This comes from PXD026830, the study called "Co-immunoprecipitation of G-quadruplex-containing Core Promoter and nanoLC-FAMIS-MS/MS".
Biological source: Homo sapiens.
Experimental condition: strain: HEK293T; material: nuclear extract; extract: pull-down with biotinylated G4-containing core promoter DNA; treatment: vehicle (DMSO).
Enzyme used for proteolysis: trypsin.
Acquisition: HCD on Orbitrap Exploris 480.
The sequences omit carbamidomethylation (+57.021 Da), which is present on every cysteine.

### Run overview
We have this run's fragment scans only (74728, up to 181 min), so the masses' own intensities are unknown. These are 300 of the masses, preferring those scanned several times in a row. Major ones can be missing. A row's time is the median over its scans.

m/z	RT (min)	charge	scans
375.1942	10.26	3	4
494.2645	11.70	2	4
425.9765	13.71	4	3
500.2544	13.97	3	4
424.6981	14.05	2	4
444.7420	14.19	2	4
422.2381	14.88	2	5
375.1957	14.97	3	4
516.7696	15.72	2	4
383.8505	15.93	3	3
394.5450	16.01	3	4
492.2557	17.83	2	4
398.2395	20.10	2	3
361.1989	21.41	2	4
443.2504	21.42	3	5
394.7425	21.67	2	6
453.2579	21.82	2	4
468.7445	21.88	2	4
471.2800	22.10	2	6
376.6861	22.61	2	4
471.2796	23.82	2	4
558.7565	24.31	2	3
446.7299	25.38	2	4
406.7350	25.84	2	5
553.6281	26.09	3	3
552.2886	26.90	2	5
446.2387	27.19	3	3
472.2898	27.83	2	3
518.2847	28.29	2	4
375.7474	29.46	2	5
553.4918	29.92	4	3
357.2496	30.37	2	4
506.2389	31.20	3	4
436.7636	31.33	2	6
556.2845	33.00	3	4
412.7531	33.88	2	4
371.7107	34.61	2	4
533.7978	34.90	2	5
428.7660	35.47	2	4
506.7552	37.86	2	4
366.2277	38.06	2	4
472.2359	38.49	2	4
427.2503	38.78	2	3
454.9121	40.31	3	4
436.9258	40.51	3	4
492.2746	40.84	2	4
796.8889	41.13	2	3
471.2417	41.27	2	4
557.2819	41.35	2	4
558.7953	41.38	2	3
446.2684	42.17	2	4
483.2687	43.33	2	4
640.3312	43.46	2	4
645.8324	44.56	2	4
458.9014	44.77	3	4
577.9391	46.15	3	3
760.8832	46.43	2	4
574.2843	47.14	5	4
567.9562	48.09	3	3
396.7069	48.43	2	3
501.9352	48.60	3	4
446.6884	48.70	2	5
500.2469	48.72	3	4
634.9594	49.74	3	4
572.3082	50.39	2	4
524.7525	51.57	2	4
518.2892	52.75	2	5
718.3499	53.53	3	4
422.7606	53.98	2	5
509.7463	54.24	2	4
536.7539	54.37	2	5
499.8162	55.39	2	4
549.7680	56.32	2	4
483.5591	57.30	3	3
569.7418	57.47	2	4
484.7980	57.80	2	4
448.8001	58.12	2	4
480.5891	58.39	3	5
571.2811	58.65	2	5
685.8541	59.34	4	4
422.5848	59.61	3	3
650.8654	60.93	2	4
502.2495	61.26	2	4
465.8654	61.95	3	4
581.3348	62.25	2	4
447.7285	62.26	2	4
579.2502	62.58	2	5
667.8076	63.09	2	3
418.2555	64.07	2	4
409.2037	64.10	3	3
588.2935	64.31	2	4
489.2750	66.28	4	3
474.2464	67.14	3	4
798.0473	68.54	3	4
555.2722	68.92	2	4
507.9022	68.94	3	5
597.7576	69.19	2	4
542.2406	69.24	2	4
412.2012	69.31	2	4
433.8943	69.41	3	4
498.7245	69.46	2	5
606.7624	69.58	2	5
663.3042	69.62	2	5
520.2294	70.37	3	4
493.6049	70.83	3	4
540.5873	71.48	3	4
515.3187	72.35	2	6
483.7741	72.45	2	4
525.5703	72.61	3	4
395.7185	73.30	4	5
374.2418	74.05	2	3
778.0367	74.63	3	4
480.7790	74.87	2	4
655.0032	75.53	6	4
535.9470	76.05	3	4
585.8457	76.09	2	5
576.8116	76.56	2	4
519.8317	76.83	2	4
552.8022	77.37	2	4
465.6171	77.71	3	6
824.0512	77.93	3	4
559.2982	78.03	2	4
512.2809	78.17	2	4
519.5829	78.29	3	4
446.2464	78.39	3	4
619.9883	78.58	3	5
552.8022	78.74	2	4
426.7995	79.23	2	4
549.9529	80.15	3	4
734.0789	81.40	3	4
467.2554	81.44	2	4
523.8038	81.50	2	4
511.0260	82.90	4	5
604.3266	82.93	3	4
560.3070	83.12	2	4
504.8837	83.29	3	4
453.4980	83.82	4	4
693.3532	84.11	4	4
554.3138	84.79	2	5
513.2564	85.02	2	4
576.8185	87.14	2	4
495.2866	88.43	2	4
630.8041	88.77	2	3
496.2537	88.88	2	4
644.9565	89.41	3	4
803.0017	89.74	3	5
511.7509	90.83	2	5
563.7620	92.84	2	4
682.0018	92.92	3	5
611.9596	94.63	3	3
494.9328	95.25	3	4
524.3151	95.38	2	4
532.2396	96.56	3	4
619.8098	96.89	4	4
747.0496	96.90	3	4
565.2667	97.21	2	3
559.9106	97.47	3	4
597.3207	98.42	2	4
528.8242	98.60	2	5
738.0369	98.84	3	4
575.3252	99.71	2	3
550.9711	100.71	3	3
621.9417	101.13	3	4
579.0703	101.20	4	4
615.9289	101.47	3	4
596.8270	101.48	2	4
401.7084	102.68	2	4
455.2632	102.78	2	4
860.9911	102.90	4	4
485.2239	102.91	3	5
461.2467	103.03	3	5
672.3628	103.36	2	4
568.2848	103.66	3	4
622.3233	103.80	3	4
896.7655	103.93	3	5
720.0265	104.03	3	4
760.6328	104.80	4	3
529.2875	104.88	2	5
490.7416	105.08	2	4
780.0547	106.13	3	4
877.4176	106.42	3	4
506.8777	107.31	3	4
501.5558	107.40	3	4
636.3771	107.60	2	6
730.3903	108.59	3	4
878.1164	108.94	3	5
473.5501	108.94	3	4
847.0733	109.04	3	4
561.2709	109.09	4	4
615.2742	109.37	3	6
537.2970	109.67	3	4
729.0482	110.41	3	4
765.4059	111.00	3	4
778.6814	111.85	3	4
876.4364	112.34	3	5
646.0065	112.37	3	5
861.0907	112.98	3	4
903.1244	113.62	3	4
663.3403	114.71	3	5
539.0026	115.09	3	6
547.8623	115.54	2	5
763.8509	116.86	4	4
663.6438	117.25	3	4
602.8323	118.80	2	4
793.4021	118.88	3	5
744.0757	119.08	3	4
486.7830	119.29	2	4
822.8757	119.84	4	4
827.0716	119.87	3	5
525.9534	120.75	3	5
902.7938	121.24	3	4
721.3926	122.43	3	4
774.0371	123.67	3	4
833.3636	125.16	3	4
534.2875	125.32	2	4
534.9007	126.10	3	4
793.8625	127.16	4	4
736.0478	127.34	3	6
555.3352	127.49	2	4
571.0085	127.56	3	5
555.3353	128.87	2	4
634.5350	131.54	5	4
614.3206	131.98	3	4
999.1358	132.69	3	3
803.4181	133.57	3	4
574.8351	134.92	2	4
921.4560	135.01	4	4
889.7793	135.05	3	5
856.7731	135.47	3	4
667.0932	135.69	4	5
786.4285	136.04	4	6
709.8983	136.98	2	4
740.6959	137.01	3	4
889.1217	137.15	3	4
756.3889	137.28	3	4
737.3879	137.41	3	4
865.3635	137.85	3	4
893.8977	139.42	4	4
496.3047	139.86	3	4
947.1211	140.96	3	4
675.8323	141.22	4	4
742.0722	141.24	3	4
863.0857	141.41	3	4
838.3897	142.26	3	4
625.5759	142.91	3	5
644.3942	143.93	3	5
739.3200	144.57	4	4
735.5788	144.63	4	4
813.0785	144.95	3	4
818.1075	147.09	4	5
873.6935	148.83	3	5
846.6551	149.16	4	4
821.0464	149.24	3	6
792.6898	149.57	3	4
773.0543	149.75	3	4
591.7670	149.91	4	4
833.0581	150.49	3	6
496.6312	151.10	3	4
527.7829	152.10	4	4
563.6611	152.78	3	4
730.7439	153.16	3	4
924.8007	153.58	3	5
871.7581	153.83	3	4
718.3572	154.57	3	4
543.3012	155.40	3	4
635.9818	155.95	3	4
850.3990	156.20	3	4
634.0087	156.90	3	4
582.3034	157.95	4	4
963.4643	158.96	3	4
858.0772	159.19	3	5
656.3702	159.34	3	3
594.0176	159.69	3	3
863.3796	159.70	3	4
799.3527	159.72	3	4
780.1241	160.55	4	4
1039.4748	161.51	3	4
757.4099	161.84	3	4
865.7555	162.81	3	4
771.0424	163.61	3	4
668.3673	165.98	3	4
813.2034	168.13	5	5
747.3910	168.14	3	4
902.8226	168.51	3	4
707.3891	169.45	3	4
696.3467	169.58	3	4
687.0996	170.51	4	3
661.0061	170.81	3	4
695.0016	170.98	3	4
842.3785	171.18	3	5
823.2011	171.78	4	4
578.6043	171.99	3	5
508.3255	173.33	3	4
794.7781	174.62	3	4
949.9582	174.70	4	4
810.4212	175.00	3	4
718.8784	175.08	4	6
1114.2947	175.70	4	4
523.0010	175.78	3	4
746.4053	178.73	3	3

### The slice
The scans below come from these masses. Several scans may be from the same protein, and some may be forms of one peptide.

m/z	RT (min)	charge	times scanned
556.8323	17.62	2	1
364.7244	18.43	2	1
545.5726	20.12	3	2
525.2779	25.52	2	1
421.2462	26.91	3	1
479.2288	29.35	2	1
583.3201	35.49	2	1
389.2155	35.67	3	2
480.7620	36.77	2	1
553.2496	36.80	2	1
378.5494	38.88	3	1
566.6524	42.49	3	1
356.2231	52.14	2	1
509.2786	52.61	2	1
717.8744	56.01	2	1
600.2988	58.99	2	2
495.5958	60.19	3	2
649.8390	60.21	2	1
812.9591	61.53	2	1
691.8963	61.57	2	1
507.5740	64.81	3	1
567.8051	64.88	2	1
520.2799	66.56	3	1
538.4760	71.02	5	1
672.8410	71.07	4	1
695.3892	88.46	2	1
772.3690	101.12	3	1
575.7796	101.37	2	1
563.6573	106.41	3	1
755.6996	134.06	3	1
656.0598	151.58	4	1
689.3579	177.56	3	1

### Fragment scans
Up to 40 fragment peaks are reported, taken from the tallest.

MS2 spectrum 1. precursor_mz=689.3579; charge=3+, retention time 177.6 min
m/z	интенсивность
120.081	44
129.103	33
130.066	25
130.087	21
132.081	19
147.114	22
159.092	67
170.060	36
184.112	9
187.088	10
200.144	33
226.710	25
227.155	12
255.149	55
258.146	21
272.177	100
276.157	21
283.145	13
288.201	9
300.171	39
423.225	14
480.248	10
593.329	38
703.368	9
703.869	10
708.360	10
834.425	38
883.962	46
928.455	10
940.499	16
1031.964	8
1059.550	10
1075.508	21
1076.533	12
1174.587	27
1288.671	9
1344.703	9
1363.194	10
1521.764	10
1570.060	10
Matched peaks:
120.081,F immonium
129.103,y1-H2O
130.066,y2-NH3(2+)
130.087,y1-NH3
147.114,y1
159.092,W immonium
258.146,y2-H2O
272.177,a2
276.157,y2
300.171,b2
423.225,y3
480.248,y4
593.329,y5
703.368,y12(2+)
703.869,y12(2+) iso1
708.360,y6
834.425,y14(2+)
883.962,y15(2+)
940.499,y16(2+)
Peptide: WLVFDEADRILDLGFEK (prob. 99%)

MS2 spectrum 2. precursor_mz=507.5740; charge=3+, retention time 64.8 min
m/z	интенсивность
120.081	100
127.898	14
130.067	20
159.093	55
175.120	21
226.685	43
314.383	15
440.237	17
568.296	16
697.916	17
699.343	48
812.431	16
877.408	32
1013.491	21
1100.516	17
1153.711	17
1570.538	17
Matched peaks:
120.081,F immonium
159.093,W immonium
175.120,y1
440.237,y3
568.296,y4
699.343,y5
812.431,y6
1013.491,y8
1100.516,y9
Peptide: FSWSSNLMQHQR (prob. 99%)

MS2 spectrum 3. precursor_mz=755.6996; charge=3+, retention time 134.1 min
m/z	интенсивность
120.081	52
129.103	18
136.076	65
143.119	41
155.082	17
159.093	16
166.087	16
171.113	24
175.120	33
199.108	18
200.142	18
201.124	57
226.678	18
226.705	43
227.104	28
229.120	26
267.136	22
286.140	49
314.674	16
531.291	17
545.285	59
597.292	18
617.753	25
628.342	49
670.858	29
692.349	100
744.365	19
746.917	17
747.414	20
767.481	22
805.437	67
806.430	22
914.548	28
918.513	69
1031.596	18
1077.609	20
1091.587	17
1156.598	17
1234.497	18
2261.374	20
Matched peaks:
120.081,F immonium
159.093,W immonium
175.120,y1
545.285,y5
692.349,y6
805.437,y7
918.513,y8
1031.596,y9
1234.497,b10
Peptide: WLACQSMDNQILIFGAQNR (prob. 90%)

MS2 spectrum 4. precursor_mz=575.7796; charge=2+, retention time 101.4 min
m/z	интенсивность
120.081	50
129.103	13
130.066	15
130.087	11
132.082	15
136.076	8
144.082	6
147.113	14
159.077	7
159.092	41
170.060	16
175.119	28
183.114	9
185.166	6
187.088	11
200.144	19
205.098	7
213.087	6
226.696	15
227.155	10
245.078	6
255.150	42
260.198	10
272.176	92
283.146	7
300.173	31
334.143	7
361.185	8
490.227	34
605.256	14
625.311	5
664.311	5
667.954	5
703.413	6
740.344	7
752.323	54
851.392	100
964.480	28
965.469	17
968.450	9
Matched peaks:
120.081,F immonium
159.092,W immonium
175.119,y1
245.078,internal DE
272.176,a2
300.173,b2
361.185,y3
490.227,y4
605.256,y5
752.323,y6
851.392,y7
964.480,y8
Peptide: WLVFDEADR (prob. 99%)

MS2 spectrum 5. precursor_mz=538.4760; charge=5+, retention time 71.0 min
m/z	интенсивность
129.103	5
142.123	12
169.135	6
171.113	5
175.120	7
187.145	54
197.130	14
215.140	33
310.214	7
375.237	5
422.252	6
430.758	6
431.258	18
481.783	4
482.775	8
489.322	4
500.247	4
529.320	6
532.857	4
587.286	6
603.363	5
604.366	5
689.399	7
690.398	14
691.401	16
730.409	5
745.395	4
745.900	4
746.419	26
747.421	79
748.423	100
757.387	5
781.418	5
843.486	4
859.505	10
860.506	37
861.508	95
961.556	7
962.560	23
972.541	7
Matched peaks:
175.120,y1
482.775,y9(2+)
500.247,b4
587.286,b5
745.395,y14(2+)
745.900,y14(2+) iso1
757.387,b7
Peptide: REVDSIGLEEASGMHLPERPAAAPR (prob. 90%)
Another precursor seems to contribute: LTIGSNLSIR, 2+, precursor 537.32. Ions: b2 215.140, y3 375.237, y6 689.399, y7 746.419, y8 859.505

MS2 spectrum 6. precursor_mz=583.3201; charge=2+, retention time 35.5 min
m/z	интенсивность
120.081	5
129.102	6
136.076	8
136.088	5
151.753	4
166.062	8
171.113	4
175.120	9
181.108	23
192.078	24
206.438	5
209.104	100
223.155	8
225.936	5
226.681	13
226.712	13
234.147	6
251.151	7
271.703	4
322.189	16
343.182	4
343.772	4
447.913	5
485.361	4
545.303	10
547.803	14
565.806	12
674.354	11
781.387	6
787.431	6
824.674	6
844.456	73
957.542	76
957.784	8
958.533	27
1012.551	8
Matched peaks:
171.113,internal LG
175.120,y1
181.108,a2
209.104,b2
223.155,internal HL-CO
251.151,internal HL
322.189,b3
545.303,y4
547.803,y9(2+)
674.354,y5
787.431,y6
844.456,y7
957.542,y8
Peptide: AHLGLEEQLR (prob. 99%)

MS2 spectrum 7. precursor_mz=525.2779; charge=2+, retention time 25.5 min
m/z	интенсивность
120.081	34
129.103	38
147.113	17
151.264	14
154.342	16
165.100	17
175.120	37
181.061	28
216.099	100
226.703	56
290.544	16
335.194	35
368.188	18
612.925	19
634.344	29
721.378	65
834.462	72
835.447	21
Matched peaks:
129.103,y1-H2O
147.113,y1
216.099,b2
335.194,y3
634.344,y6
721.378,y7
834.462,y8
Peptide: SQLSLADSTK (prob. 99%)

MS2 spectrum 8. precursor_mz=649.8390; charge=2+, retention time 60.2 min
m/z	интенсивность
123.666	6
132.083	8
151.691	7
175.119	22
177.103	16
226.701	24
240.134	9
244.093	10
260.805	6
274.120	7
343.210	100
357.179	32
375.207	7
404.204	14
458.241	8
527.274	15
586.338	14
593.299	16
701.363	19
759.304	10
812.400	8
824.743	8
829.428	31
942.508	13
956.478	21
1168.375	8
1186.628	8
Matched peaks:
175.119,y1
244.093,internal DQ
343.210,y3
357.179,b3
458.241,y4
527.274,b9(2+)
586.338,y5
593.299,y10(2+)
701.363,y6
812.400,y7-NH3
829.428,y7
942.508,y8
956.478,b8
Peptide: LDQLQDKDPAR (prob. 99%)

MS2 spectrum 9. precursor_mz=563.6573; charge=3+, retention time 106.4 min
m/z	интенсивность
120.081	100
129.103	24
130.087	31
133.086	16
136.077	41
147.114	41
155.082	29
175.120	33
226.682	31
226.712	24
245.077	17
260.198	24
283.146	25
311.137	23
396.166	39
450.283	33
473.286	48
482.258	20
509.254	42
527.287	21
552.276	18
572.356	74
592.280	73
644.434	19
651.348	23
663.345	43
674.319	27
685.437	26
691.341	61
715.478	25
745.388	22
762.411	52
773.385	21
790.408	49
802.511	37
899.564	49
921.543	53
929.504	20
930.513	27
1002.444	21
Matched peaks:
129.103,y1-H2O
130.087,y1-NH3
147.114,y1
260.198,y2
311.137,b3-NH3
450.283,y9(2+)
527.287,internal PSASAL
592.280,b5
644.434,y6
663.345,a6
674.319,b6-NH3
691.341,b6
715.478,y7
773.385,b7-NH3
790.408,b7
802.511,y8
899.564,y9
Peptide: QAQIEVVPSASALIIK + a sodium ion in place of a proton (+21.982 Da) (site open) (prob. 90%)

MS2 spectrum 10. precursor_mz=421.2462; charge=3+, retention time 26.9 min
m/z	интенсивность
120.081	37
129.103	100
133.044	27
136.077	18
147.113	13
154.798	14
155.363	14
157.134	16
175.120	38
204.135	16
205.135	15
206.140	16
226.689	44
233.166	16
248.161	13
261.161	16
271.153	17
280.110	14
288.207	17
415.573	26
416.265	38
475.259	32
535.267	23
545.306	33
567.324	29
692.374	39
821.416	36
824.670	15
Matched peaks:
120.081,F immonium
175.120,y1
288.207,y2
415.573,precursor-NH3(3+)
416.265,y3
475.259,y7(2+)
545.306,y4
567.324,y9(2+)
692.374,y5
821.416,y6
Peptide: KALKEFEQLR (prob. 99%)

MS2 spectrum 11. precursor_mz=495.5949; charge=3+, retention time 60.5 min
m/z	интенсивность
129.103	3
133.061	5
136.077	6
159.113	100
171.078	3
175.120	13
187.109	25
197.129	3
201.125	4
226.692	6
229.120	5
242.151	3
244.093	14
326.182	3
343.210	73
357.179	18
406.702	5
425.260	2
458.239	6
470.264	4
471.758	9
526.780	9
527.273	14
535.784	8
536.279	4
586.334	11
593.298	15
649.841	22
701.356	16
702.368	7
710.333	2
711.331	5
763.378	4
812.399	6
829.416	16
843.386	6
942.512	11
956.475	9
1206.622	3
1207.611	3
Against scan 8, this peptide measures about 186.10 Da heavier. Recurring here: scan 8's y1, y3, y4, y5, y6, y7, y8 and y10(2+).
Matched peaks:
159.113,a2
175.120,y1
187.109,b2
201.125,internal LD-CO
229.120,internal LD
242.151,internal QL
244.093,internal DQ
326.182,y3-NH3
343.210,y3
357.179,internal LDQ
406.702,y7-NH3(2+)
458.239,y4
470.264,internal LDQL
471.758,y8(2+)
526.780,y9-H2O(2+)
527.273,y9-NH3(2+)
535.784,y9(2+)
586.334,y5
593.298,y10(2+)
649.841,y11(2+)
701.356,y6
812.399,y7-NH3
829.416,y7
942.512,y8
Peptide: SVLDQLQDKDPAR (prob. 99%)

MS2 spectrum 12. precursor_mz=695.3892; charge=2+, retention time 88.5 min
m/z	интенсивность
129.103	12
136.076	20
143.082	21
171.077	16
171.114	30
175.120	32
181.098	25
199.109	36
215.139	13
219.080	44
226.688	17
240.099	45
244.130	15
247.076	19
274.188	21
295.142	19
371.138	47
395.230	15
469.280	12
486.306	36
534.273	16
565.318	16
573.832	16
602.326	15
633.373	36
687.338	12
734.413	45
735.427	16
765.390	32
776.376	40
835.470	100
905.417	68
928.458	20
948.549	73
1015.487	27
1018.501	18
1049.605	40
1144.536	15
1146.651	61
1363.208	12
Matched peaks:
143.082,b2
171.114,internal TP-CO
175.120,y1
181.098,internal TP-H2O
199.109,internal TP
215.139,internal TL
244.130,b3
469.280,y4-NH3
486.306,y4
565.318,y10-NH3(2+)
573.832,y10(2+)
633.373,y5
734.413,y6
835.470,y7
948.549,y8
1049.605,y9
1146.651,y10
Peptide: AATPTLTTFPTIR (prob. 99%)

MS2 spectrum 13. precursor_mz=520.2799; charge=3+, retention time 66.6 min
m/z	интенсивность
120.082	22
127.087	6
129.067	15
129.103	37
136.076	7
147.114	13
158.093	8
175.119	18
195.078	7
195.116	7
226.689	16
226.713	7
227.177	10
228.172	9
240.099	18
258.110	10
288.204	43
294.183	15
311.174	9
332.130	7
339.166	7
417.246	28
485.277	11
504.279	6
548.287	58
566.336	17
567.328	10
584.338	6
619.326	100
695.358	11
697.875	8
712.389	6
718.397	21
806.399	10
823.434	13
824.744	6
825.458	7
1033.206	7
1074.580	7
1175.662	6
Matched peaks:
158.093,y1-NH3
175.119,y1
228.172,internal VK
240.099,b2-H2O
258.110,b2
288.204,y2
332.130,internal AME
339.166,b3-H2O
417.246,y3
485.277,b4
548.287,y4
566.336,b5-H2O
584.338,b5
619.326,y5
718.397,y6
823.434,b7-H2O
1074.580,y9
Peptide: EQVKVEQVAMELR (prob. 99%)

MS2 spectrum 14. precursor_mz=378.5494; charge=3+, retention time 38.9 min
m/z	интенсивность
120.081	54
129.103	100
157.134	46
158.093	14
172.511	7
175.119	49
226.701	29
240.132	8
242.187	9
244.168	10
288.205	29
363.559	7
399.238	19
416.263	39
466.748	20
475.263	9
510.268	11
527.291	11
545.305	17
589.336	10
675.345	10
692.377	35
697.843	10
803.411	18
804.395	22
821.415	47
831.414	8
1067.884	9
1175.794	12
Against scan 10, this peptide measures about 128.09 Da lighter. The peaks in common include that scan's y1, y2, y3, y4, y5, y6 and y7(2+).
Matched peaks:
120.081,F immonium
157.134,a2
158.093,y1-NH3
175.119,y1
242.187,internal LK
288.205,y2
399.238,y3-NH3
416.263,y3
466.748,y7-NH3(2+)
475.263,y7(2+)
527.291,y4-H2O
545.305,y4
589.336,b5
675.345,y5-NH3
692.377,y5
803.411,y6-H2O
804.395,y6-NH3
821.415,y6
Peptide: ALKEFEQLR (prob. 99%)

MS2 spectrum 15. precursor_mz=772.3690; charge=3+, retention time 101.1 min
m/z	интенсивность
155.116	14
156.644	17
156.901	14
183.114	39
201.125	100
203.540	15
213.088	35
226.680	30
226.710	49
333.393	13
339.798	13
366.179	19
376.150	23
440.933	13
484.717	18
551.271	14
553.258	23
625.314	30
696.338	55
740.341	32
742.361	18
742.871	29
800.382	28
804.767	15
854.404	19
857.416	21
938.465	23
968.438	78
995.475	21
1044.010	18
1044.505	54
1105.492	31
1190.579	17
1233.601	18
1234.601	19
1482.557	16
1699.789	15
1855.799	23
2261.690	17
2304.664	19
Matched peaks:
201.125,a2
366.179,internal LDH
376.150,internal PDY
484.717,y8(2+)
553.258,y9(2+)
625.314,y5
696.338,y17(3+)
740.341,y6
742.361,y12(2+)
968.438,y8
995.475,y16(2+)
1044.010,y17(2+)
1105.492,y9
1233.601,y10
1234.601,y10 iso1
Peptide: EVPDYLDHIKHPMDFATMR (prob. 90%)

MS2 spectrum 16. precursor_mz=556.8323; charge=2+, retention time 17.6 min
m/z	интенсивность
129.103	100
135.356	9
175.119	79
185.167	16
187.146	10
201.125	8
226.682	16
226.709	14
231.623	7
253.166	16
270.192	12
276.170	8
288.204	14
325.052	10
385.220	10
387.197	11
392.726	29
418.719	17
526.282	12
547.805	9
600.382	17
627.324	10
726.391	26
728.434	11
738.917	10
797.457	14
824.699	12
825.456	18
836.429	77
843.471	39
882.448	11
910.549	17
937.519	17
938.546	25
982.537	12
Matched peaks:
175.119,y1
253.166,b2-NH3
270.192,b2
288.204,y2
385.220,b3
600.382,y6
627.324,b6
726.391,b7
728.434,y7
825.456,b8
843.471,y8
910.549,a9
938.546,b9
982.537,y9-NH3
Peptide: LRDQGGVVLR (prob. 99%)

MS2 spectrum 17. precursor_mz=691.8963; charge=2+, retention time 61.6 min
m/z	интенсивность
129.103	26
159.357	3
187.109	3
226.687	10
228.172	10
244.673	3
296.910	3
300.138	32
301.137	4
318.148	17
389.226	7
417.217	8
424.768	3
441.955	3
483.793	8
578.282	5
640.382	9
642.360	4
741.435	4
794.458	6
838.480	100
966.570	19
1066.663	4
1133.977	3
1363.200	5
Matched peaks:
187.109,b2
228.172,internal VK
300.138,b3-H2O
318.148,b3
417.217,b4
483.793,y9(2+)
640.382,y6
642.360,b6
741.435,y7
838.480,y8
966.570,y9
Peptide: VSMVKPTPGLTPR (prob. 99%)

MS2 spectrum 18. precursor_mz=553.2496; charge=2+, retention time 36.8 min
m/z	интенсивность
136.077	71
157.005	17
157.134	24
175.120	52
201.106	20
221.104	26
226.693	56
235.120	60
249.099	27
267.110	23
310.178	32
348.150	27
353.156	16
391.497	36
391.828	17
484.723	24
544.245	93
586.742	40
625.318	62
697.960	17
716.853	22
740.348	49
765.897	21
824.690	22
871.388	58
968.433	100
Against scan 15, this peptide measures about 1209.60 Da lighter. Shared peaks include scan 15's y5, y6, y8 and y8(2+).
Matched peaks:
175.120,y1
235.120,b2
348.150,b3-H2O
484.723,y8(2+)
544.245,precursor-H2O(2+)
625.318,y5
740.348,y6
871.388,y7
968.433,y8
Peptide: HPMDFATMR (prob. 99%)

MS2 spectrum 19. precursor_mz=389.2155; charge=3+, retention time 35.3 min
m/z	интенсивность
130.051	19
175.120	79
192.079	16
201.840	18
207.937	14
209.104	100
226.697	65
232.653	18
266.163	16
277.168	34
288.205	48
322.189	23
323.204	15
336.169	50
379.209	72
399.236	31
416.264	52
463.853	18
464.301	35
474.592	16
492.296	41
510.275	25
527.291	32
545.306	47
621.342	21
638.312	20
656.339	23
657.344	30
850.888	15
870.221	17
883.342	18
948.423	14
Same neutral mass as scan 6, in a different charge state and at about the same time. The peaks in common include scan 6's b2, b3, y1 and y4.
Matched peaks:
175.120,y1
209.104,b2
288.205,y2
322.189,b3
379.209,b4
399.236,y3-NH3
416.264,y3
464.301,a5
492.296,b5
527.291,y4-H2O
545.306,y4
621.342,b6
656.339,y5-H2O
Peptide: AHLGLEEQLR (prob. 99%)

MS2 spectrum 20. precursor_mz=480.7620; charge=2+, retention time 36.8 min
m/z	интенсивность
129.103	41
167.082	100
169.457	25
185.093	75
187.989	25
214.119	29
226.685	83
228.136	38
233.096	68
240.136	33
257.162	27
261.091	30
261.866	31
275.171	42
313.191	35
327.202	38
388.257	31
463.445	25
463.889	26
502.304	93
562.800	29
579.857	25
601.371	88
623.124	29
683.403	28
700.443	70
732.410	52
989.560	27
Matched peaks:
129.103,y1-H2O
233.096,a2
257.162,y2-H2O
261.091,b2
275.171,y2
313.191,internal VVN
327.202,internal VNL
388.257,y3
502.304,y4
601.371,y5
683.403,y6-NH3
700.443,y6
Peptide: EMVVNLQK (prob. 99%)

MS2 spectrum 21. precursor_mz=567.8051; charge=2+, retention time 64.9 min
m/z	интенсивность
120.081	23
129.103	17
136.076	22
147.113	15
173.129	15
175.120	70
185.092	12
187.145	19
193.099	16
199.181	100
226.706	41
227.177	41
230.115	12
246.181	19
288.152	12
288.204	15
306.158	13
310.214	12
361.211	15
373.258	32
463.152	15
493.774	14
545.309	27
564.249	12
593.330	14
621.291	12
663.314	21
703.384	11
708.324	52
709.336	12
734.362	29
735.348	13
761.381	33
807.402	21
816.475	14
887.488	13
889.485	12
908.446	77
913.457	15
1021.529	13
Matched peaks:
129.103,y1-H2O
147.113,y1
199.181,a2
227.177,b2
246.181,y2
310.214,b3-H2O
361.211,y3
463.152,internal SMED
621.291,y5
708.324,y6
807.402,y7
908.446,y8
1021.529,y9
Peptide: IITVSMEDVK (prob. 99%)

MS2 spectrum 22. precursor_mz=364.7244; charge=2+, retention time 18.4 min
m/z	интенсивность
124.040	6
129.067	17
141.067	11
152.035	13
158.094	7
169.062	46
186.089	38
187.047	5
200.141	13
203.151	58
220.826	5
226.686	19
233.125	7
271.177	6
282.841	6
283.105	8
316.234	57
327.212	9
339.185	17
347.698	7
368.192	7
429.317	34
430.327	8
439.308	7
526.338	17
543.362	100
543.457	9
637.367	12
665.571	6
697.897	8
Matched peaks: no assignments
Peptide: no reliable match

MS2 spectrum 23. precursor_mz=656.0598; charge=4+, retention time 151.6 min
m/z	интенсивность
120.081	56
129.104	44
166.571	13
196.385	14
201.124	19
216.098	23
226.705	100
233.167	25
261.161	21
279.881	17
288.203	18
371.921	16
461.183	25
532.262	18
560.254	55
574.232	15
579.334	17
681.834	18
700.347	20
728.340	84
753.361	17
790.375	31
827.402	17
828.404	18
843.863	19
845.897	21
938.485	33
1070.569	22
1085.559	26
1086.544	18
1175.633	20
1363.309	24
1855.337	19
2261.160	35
Matched peaks:
120.081,F immonium
129.104,y1-H2O
461.183,b4
532.262,a5
560.254,b5
579.334,y4
700.347,a7
728.340,b7
790.375,y12(2+)
827.402,b8
828.404,b8 iso1
845.897,y13-NH3(2+)
938.485,y7
1085.559,y8
Peptide: KGDCVPAVSQSMFEFLMDRFEK (prob. 90%)

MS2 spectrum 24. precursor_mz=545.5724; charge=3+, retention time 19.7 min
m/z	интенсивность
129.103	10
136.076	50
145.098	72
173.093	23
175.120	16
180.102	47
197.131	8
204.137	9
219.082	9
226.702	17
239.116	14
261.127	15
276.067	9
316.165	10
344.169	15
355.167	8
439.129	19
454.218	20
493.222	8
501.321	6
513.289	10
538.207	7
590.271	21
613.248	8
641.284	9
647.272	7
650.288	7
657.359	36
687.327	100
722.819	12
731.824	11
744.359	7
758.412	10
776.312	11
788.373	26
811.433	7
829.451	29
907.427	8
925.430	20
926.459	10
Matched peaks:
136.076,Y immonium
145.098,a2
173.093,b2
175.120,y1
239.116,internal HT
276.067,internal CD
344.169,y6(2+)
439.129,internal YCD
454.218,y8-H2O(2+)
493.222,y4
590.271,y5
641.284,y11-H2O(2+)
650.288,y11(2+)
687.327,y6
722.819,y12-H2O(2+)
731.824,y12(2+)
788.373,y7
907.427,y8-H2O
925.430,y8
Peptide: TAYCDVHTPPGCTR (prob. 99%)

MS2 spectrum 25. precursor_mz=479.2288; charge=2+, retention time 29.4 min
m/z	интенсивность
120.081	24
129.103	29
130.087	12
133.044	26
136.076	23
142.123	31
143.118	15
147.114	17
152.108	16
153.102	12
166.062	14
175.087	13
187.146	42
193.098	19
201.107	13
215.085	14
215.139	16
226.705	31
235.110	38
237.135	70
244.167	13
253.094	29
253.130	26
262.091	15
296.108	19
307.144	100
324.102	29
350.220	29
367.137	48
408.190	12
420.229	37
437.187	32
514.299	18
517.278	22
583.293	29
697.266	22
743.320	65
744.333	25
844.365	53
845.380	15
Matched peaks:
129.103,y1-H2O
130.087,y1-NH3
133.044,C(cam) immonium
136.076,Y immonium
147.114,y1
187.146,a2
215.139,b2
307.144,y2
420.229,y3
437.187,internal CYI
583.293,y4
743.320,y5
844.365,y6
Peptide: LTCYICK (prob. 50%); or LTCYLCK (prob. 50%)
The I/L forms fit the peaks equally well.

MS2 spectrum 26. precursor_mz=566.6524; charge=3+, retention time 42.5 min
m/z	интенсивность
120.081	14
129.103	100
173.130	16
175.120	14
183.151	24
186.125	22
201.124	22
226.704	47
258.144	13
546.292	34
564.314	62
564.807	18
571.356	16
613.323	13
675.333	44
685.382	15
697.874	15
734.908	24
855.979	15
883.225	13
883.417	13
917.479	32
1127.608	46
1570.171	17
Matched peaks:
173.130,internal TV-CO
175.120,y1
201.124,internal TV
258.144,internal KE
546.292,y4
564.314,y9(2+)
571.356,b5
675.333,y5
685.382,y11(2+)
734.908,y12(2+)
917.479,y7
1127.608,y9
Peptide: KTVELPLNKEEIER (prob. 99%)

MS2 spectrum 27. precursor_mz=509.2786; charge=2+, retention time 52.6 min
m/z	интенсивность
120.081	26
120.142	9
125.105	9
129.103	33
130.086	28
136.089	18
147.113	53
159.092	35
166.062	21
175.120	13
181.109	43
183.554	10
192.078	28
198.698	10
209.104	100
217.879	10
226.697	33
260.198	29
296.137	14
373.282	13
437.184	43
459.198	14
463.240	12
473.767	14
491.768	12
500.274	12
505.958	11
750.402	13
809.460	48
Matched peaks:
129.103,y1-H2O
130.086,y1-NH3
147.113,y1
159.092,W immonium
181.109,a2
209.104,b2
260.198,y2
296.137,b3
373.282,y3
437.184,internal SYW
459.198,b4
463.240,internal YWL
473.767,y7(2+)
500.274,precursor-H2O(2+)
809.460,y6
Peptide: AHSYWLLK (prob. 99%)

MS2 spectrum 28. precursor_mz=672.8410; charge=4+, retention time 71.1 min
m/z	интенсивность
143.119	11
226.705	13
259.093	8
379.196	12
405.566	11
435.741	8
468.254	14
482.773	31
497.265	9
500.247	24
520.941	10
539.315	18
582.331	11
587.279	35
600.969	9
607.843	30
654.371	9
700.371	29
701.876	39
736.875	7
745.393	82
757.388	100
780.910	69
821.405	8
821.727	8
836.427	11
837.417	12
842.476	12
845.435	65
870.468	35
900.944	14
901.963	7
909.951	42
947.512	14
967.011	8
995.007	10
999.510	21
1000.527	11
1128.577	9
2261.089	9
The same neutral mass as scan 5, at another charge and at about the same time. The peaks in common include scan 5's b4, b5, b7, y9(2+) and y14(2+).
Matched peaks:
259.093,internal EE
379.196,b7(2+)
405.566,y11(3+)
435.741,b8(2+)
468.254,y13(3+)
482.773,y9(2+)
497.265,y14(3+)
500.247,b4
520.941,y15(3+)
539.315,y10(2+)
582.331,y6
587.279,b5
607.843,y11(2+)
700.371,b6
701.876,y13(2+)
736.875,y14-NH3(2+)
745.393,y14(2+)
757.388,b7
780.910,y15(2+)
836.427,y16-H2O(2+)
842.476,a8
845.435,y16(2+)
870.468,b8
900.944,y17-H2O(2+)
909.951,y17(2+)
947.512,y9-NH3
995.007,y19(2+)
999.510,b9
1128.577,b10
Peptide: REVDSIGLEEASGMHLPERPAAAPR (prob. 99%)

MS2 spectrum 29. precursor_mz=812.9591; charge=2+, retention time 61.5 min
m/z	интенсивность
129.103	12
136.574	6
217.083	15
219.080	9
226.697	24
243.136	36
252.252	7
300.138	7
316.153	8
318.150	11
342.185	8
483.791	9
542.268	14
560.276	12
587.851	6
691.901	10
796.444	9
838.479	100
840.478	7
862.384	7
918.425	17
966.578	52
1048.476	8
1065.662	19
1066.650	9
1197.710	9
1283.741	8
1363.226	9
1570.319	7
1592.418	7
Relative to scan 17, this peptide measures about 242.13 Da heavier. The peaks in common include scan 17's y8, y9 and y9(2+). Shifted by that mass: that scan's b3 to 560.276 (b5 here).
Matched peaks:
219.080,internal SM
243.136,b2
300.138,internal VSM-H2O
316.153,internal EVS
318.150,internal VSM
483.791,y9(2+)
542.268,b5-H2O
560.276,b5
691.901,y13(2+)
838.479,y8
966.578,y9
1065.662,y10
Peptide: LEVSMVKPTPGLTPR (prob. 90%)

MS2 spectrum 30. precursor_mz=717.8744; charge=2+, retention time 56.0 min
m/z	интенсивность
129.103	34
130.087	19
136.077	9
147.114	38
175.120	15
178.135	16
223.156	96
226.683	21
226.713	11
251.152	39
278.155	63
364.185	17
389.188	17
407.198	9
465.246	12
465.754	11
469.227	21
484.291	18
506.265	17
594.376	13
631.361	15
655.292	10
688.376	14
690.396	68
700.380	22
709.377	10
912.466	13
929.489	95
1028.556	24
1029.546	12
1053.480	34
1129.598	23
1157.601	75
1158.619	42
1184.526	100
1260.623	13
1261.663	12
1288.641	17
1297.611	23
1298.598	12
Matched peaks:
129.103,y1-H2O
130.087,y1-NH3
136.077,Y immonium
147.114,y1
278.155,y2
389.188,y3-H2O
407.198,y3
465.246,b8(2+)
469.227,y8-NH3(2+)
506.265,y4
594.376,b5
912.466,b8-NH3
929.489,b8
1028.556,b9
1157.601,b10
1288.641,b11
Peptide: RPLNIYGDVEMK (prob. 90%)
Another precursor seems to contribute: HIMGQNVADYMR, 2+, precursor 717.83. Ions: y1 175.120, b2 251.152, y5 655.292, y9 1053.480, y10 1184.526, y11 1297.611

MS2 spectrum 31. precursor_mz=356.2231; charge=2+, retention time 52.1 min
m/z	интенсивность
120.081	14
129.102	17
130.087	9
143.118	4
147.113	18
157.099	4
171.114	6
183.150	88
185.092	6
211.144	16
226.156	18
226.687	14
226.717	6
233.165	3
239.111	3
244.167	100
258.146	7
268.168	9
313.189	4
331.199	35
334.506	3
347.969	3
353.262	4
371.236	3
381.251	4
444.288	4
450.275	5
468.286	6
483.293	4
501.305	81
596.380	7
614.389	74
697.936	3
Matched peaks:
129.102,y1-H2O
130.087,y1-NH3
143.118,internal LG-CO
147.113,y1
157.099,internal SP-CO
171.114,internal LG
183.150,a2
185.092,internal SP
211.144,b2
226.156,y2-H2O
244.167,y2
258.146,internal GLS
268.168,b3
313.189,y3-H2O
331.199,y3
381.251,b4
444.288,y4
450.275,b5-H2O
468.286,b5
483.293,y5-H2O
501.305,y5
596.380,y6-H2O
614.389,y6
Peptide: PLGLSPK (prob. 99%)

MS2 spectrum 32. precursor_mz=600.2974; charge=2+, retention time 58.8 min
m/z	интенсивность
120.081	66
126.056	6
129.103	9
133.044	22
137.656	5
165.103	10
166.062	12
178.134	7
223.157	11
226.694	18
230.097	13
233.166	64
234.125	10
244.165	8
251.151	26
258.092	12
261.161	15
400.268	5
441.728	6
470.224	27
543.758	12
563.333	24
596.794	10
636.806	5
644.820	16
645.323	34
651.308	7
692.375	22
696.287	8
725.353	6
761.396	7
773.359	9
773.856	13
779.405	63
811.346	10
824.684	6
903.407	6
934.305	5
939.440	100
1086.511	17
Matched peaks:
120.081,F immonium
129.103,y1-H2O
133.044,C(cam) immonium
233.166,a2
261.161,b2
470.224,y7(2+)
543.758,y8(2+)
651.308,y5
811.346,y6
939.440,y7
1086.511,y8
Peptide: LFKCKECSK (prob. 95%)

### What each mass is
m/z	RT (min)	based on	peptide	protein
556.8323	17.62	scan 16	LRDQGGVVLR	BRD1
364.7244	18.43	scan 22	unlabelled	-
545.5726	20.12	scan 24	TAYCDVHTPPGCTR	BRD1
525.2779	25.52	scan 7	SQLSLADSTK	CCDC71L
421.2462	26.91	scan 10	KALKEFEQLR	UTP14A
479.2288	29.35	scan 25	LTCYICK (I or L uncertain)	BRD1 (or a close relative)
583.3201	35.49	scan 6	AHLGLEEQLR	BRD1
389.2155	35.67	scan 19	AHLGLEEQLR	BRD1
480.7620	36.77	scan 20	EMVVNLQK	TAF1B
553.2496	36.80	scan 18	HPMDFATMR	BRD1
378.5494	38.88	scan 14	ALKEFEQLR	UTP14A
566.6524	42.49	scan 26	KTVELPLNKEEIER	UTP14A
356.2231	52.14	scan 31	PLGLSPK	RPL12
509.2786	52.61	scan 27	AHSYWLLK	BRD1
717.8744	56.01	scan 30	RPLNIYGDVEMK	BRD1
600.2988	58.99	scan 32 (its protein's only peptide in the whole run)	LFKCKECSK	ZNF354A (rests on one peptide)
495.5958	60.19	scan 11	SVLDQLQDKDPAR	BRD1
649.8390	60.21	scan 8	LDQLQDKDPAR	BRD1
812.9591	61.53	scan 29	LEVSMVKPTPGLTPR	CDCA8
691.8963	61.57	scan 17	VSMVKPTPGLTPR	CDCA8
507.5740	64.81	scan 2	FSWSSNLMQHQR	ZNF787
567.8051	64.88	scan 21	IITVSMEDVK	NSUN2
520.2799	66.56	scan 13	EQVKVEQVAMELR	BRD1
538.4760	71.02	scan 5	REVDSIGLEEASGMHLPERPAAAPR	BRD1
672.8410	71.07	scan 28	REVDSIGLEEASGMHLPERPAAAPR	BRD1
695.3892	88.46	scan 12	AATPTLTTFPTIR	CCDC71L
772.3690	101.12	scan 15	EVPDYLDHIKHPMDFATMR	BRD1
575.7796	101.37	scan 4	WLVFDEADR	DDX31
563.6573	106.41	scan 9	QAQIEVVPSASALIIK + a sodium ion in place of a proton (+21.982 Da) (site open)	RPL12
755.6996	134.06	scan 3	WLACQSMDNQILIFGAQNR	CDC40
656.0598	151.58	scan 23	KGDCVPAVSQSMFEFLMDRFEK	BRD1
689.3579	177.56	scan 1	WLVFDEADRILDLGFEK	DDX31

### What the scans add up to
- Scans 1 and 4: 2 peptides of ATP-dependent DNA helicase DDX31 (DDX31, Q9H8H2). These scans cover residues 384-400 of its 851 residues.
- Scans 5, 6, 8, 11, 13, 15, 16, 18, 19, 23, 24, 25, 27, 28 and 30: 13 peptides of Bromodomain-containing protein 1 (BRD1, O95696). These scans cover residues 174-195, 325-331, 382-407, 476-483, 551-563, 573-585, 595-613, 655-664, 668-692 and 710-719 of its 1058 residues. 1 of the peptides could also come from a close relative.
- Scans 7 and 12: 2 peptides of Coiled-coil domain-containing protein 71L (CCDC71L, Q8N9Z2). These scans cover residues 45-54 and 183-195 of its 235 residues.
- Scans 9 and 31: 2 peptides of Large ribosomal subunit protein uL11 (RPL12, P30050). These scans cover residues 34-40 and 68-83 of its 165 residues.
- Scans 10, 14 and 26: 3 peptides of U3 small nucleolar RNA-associated protein 14 homolog A (UTP14A, Q9BVJ6). These scans cover residues 114-127 and 263-272 of its 771 residues.
- Scans 17 and 29: 2 peptides of Borealin (CDCA8, Q53HL2). These scans cover residues 177-191 of its 280 residues.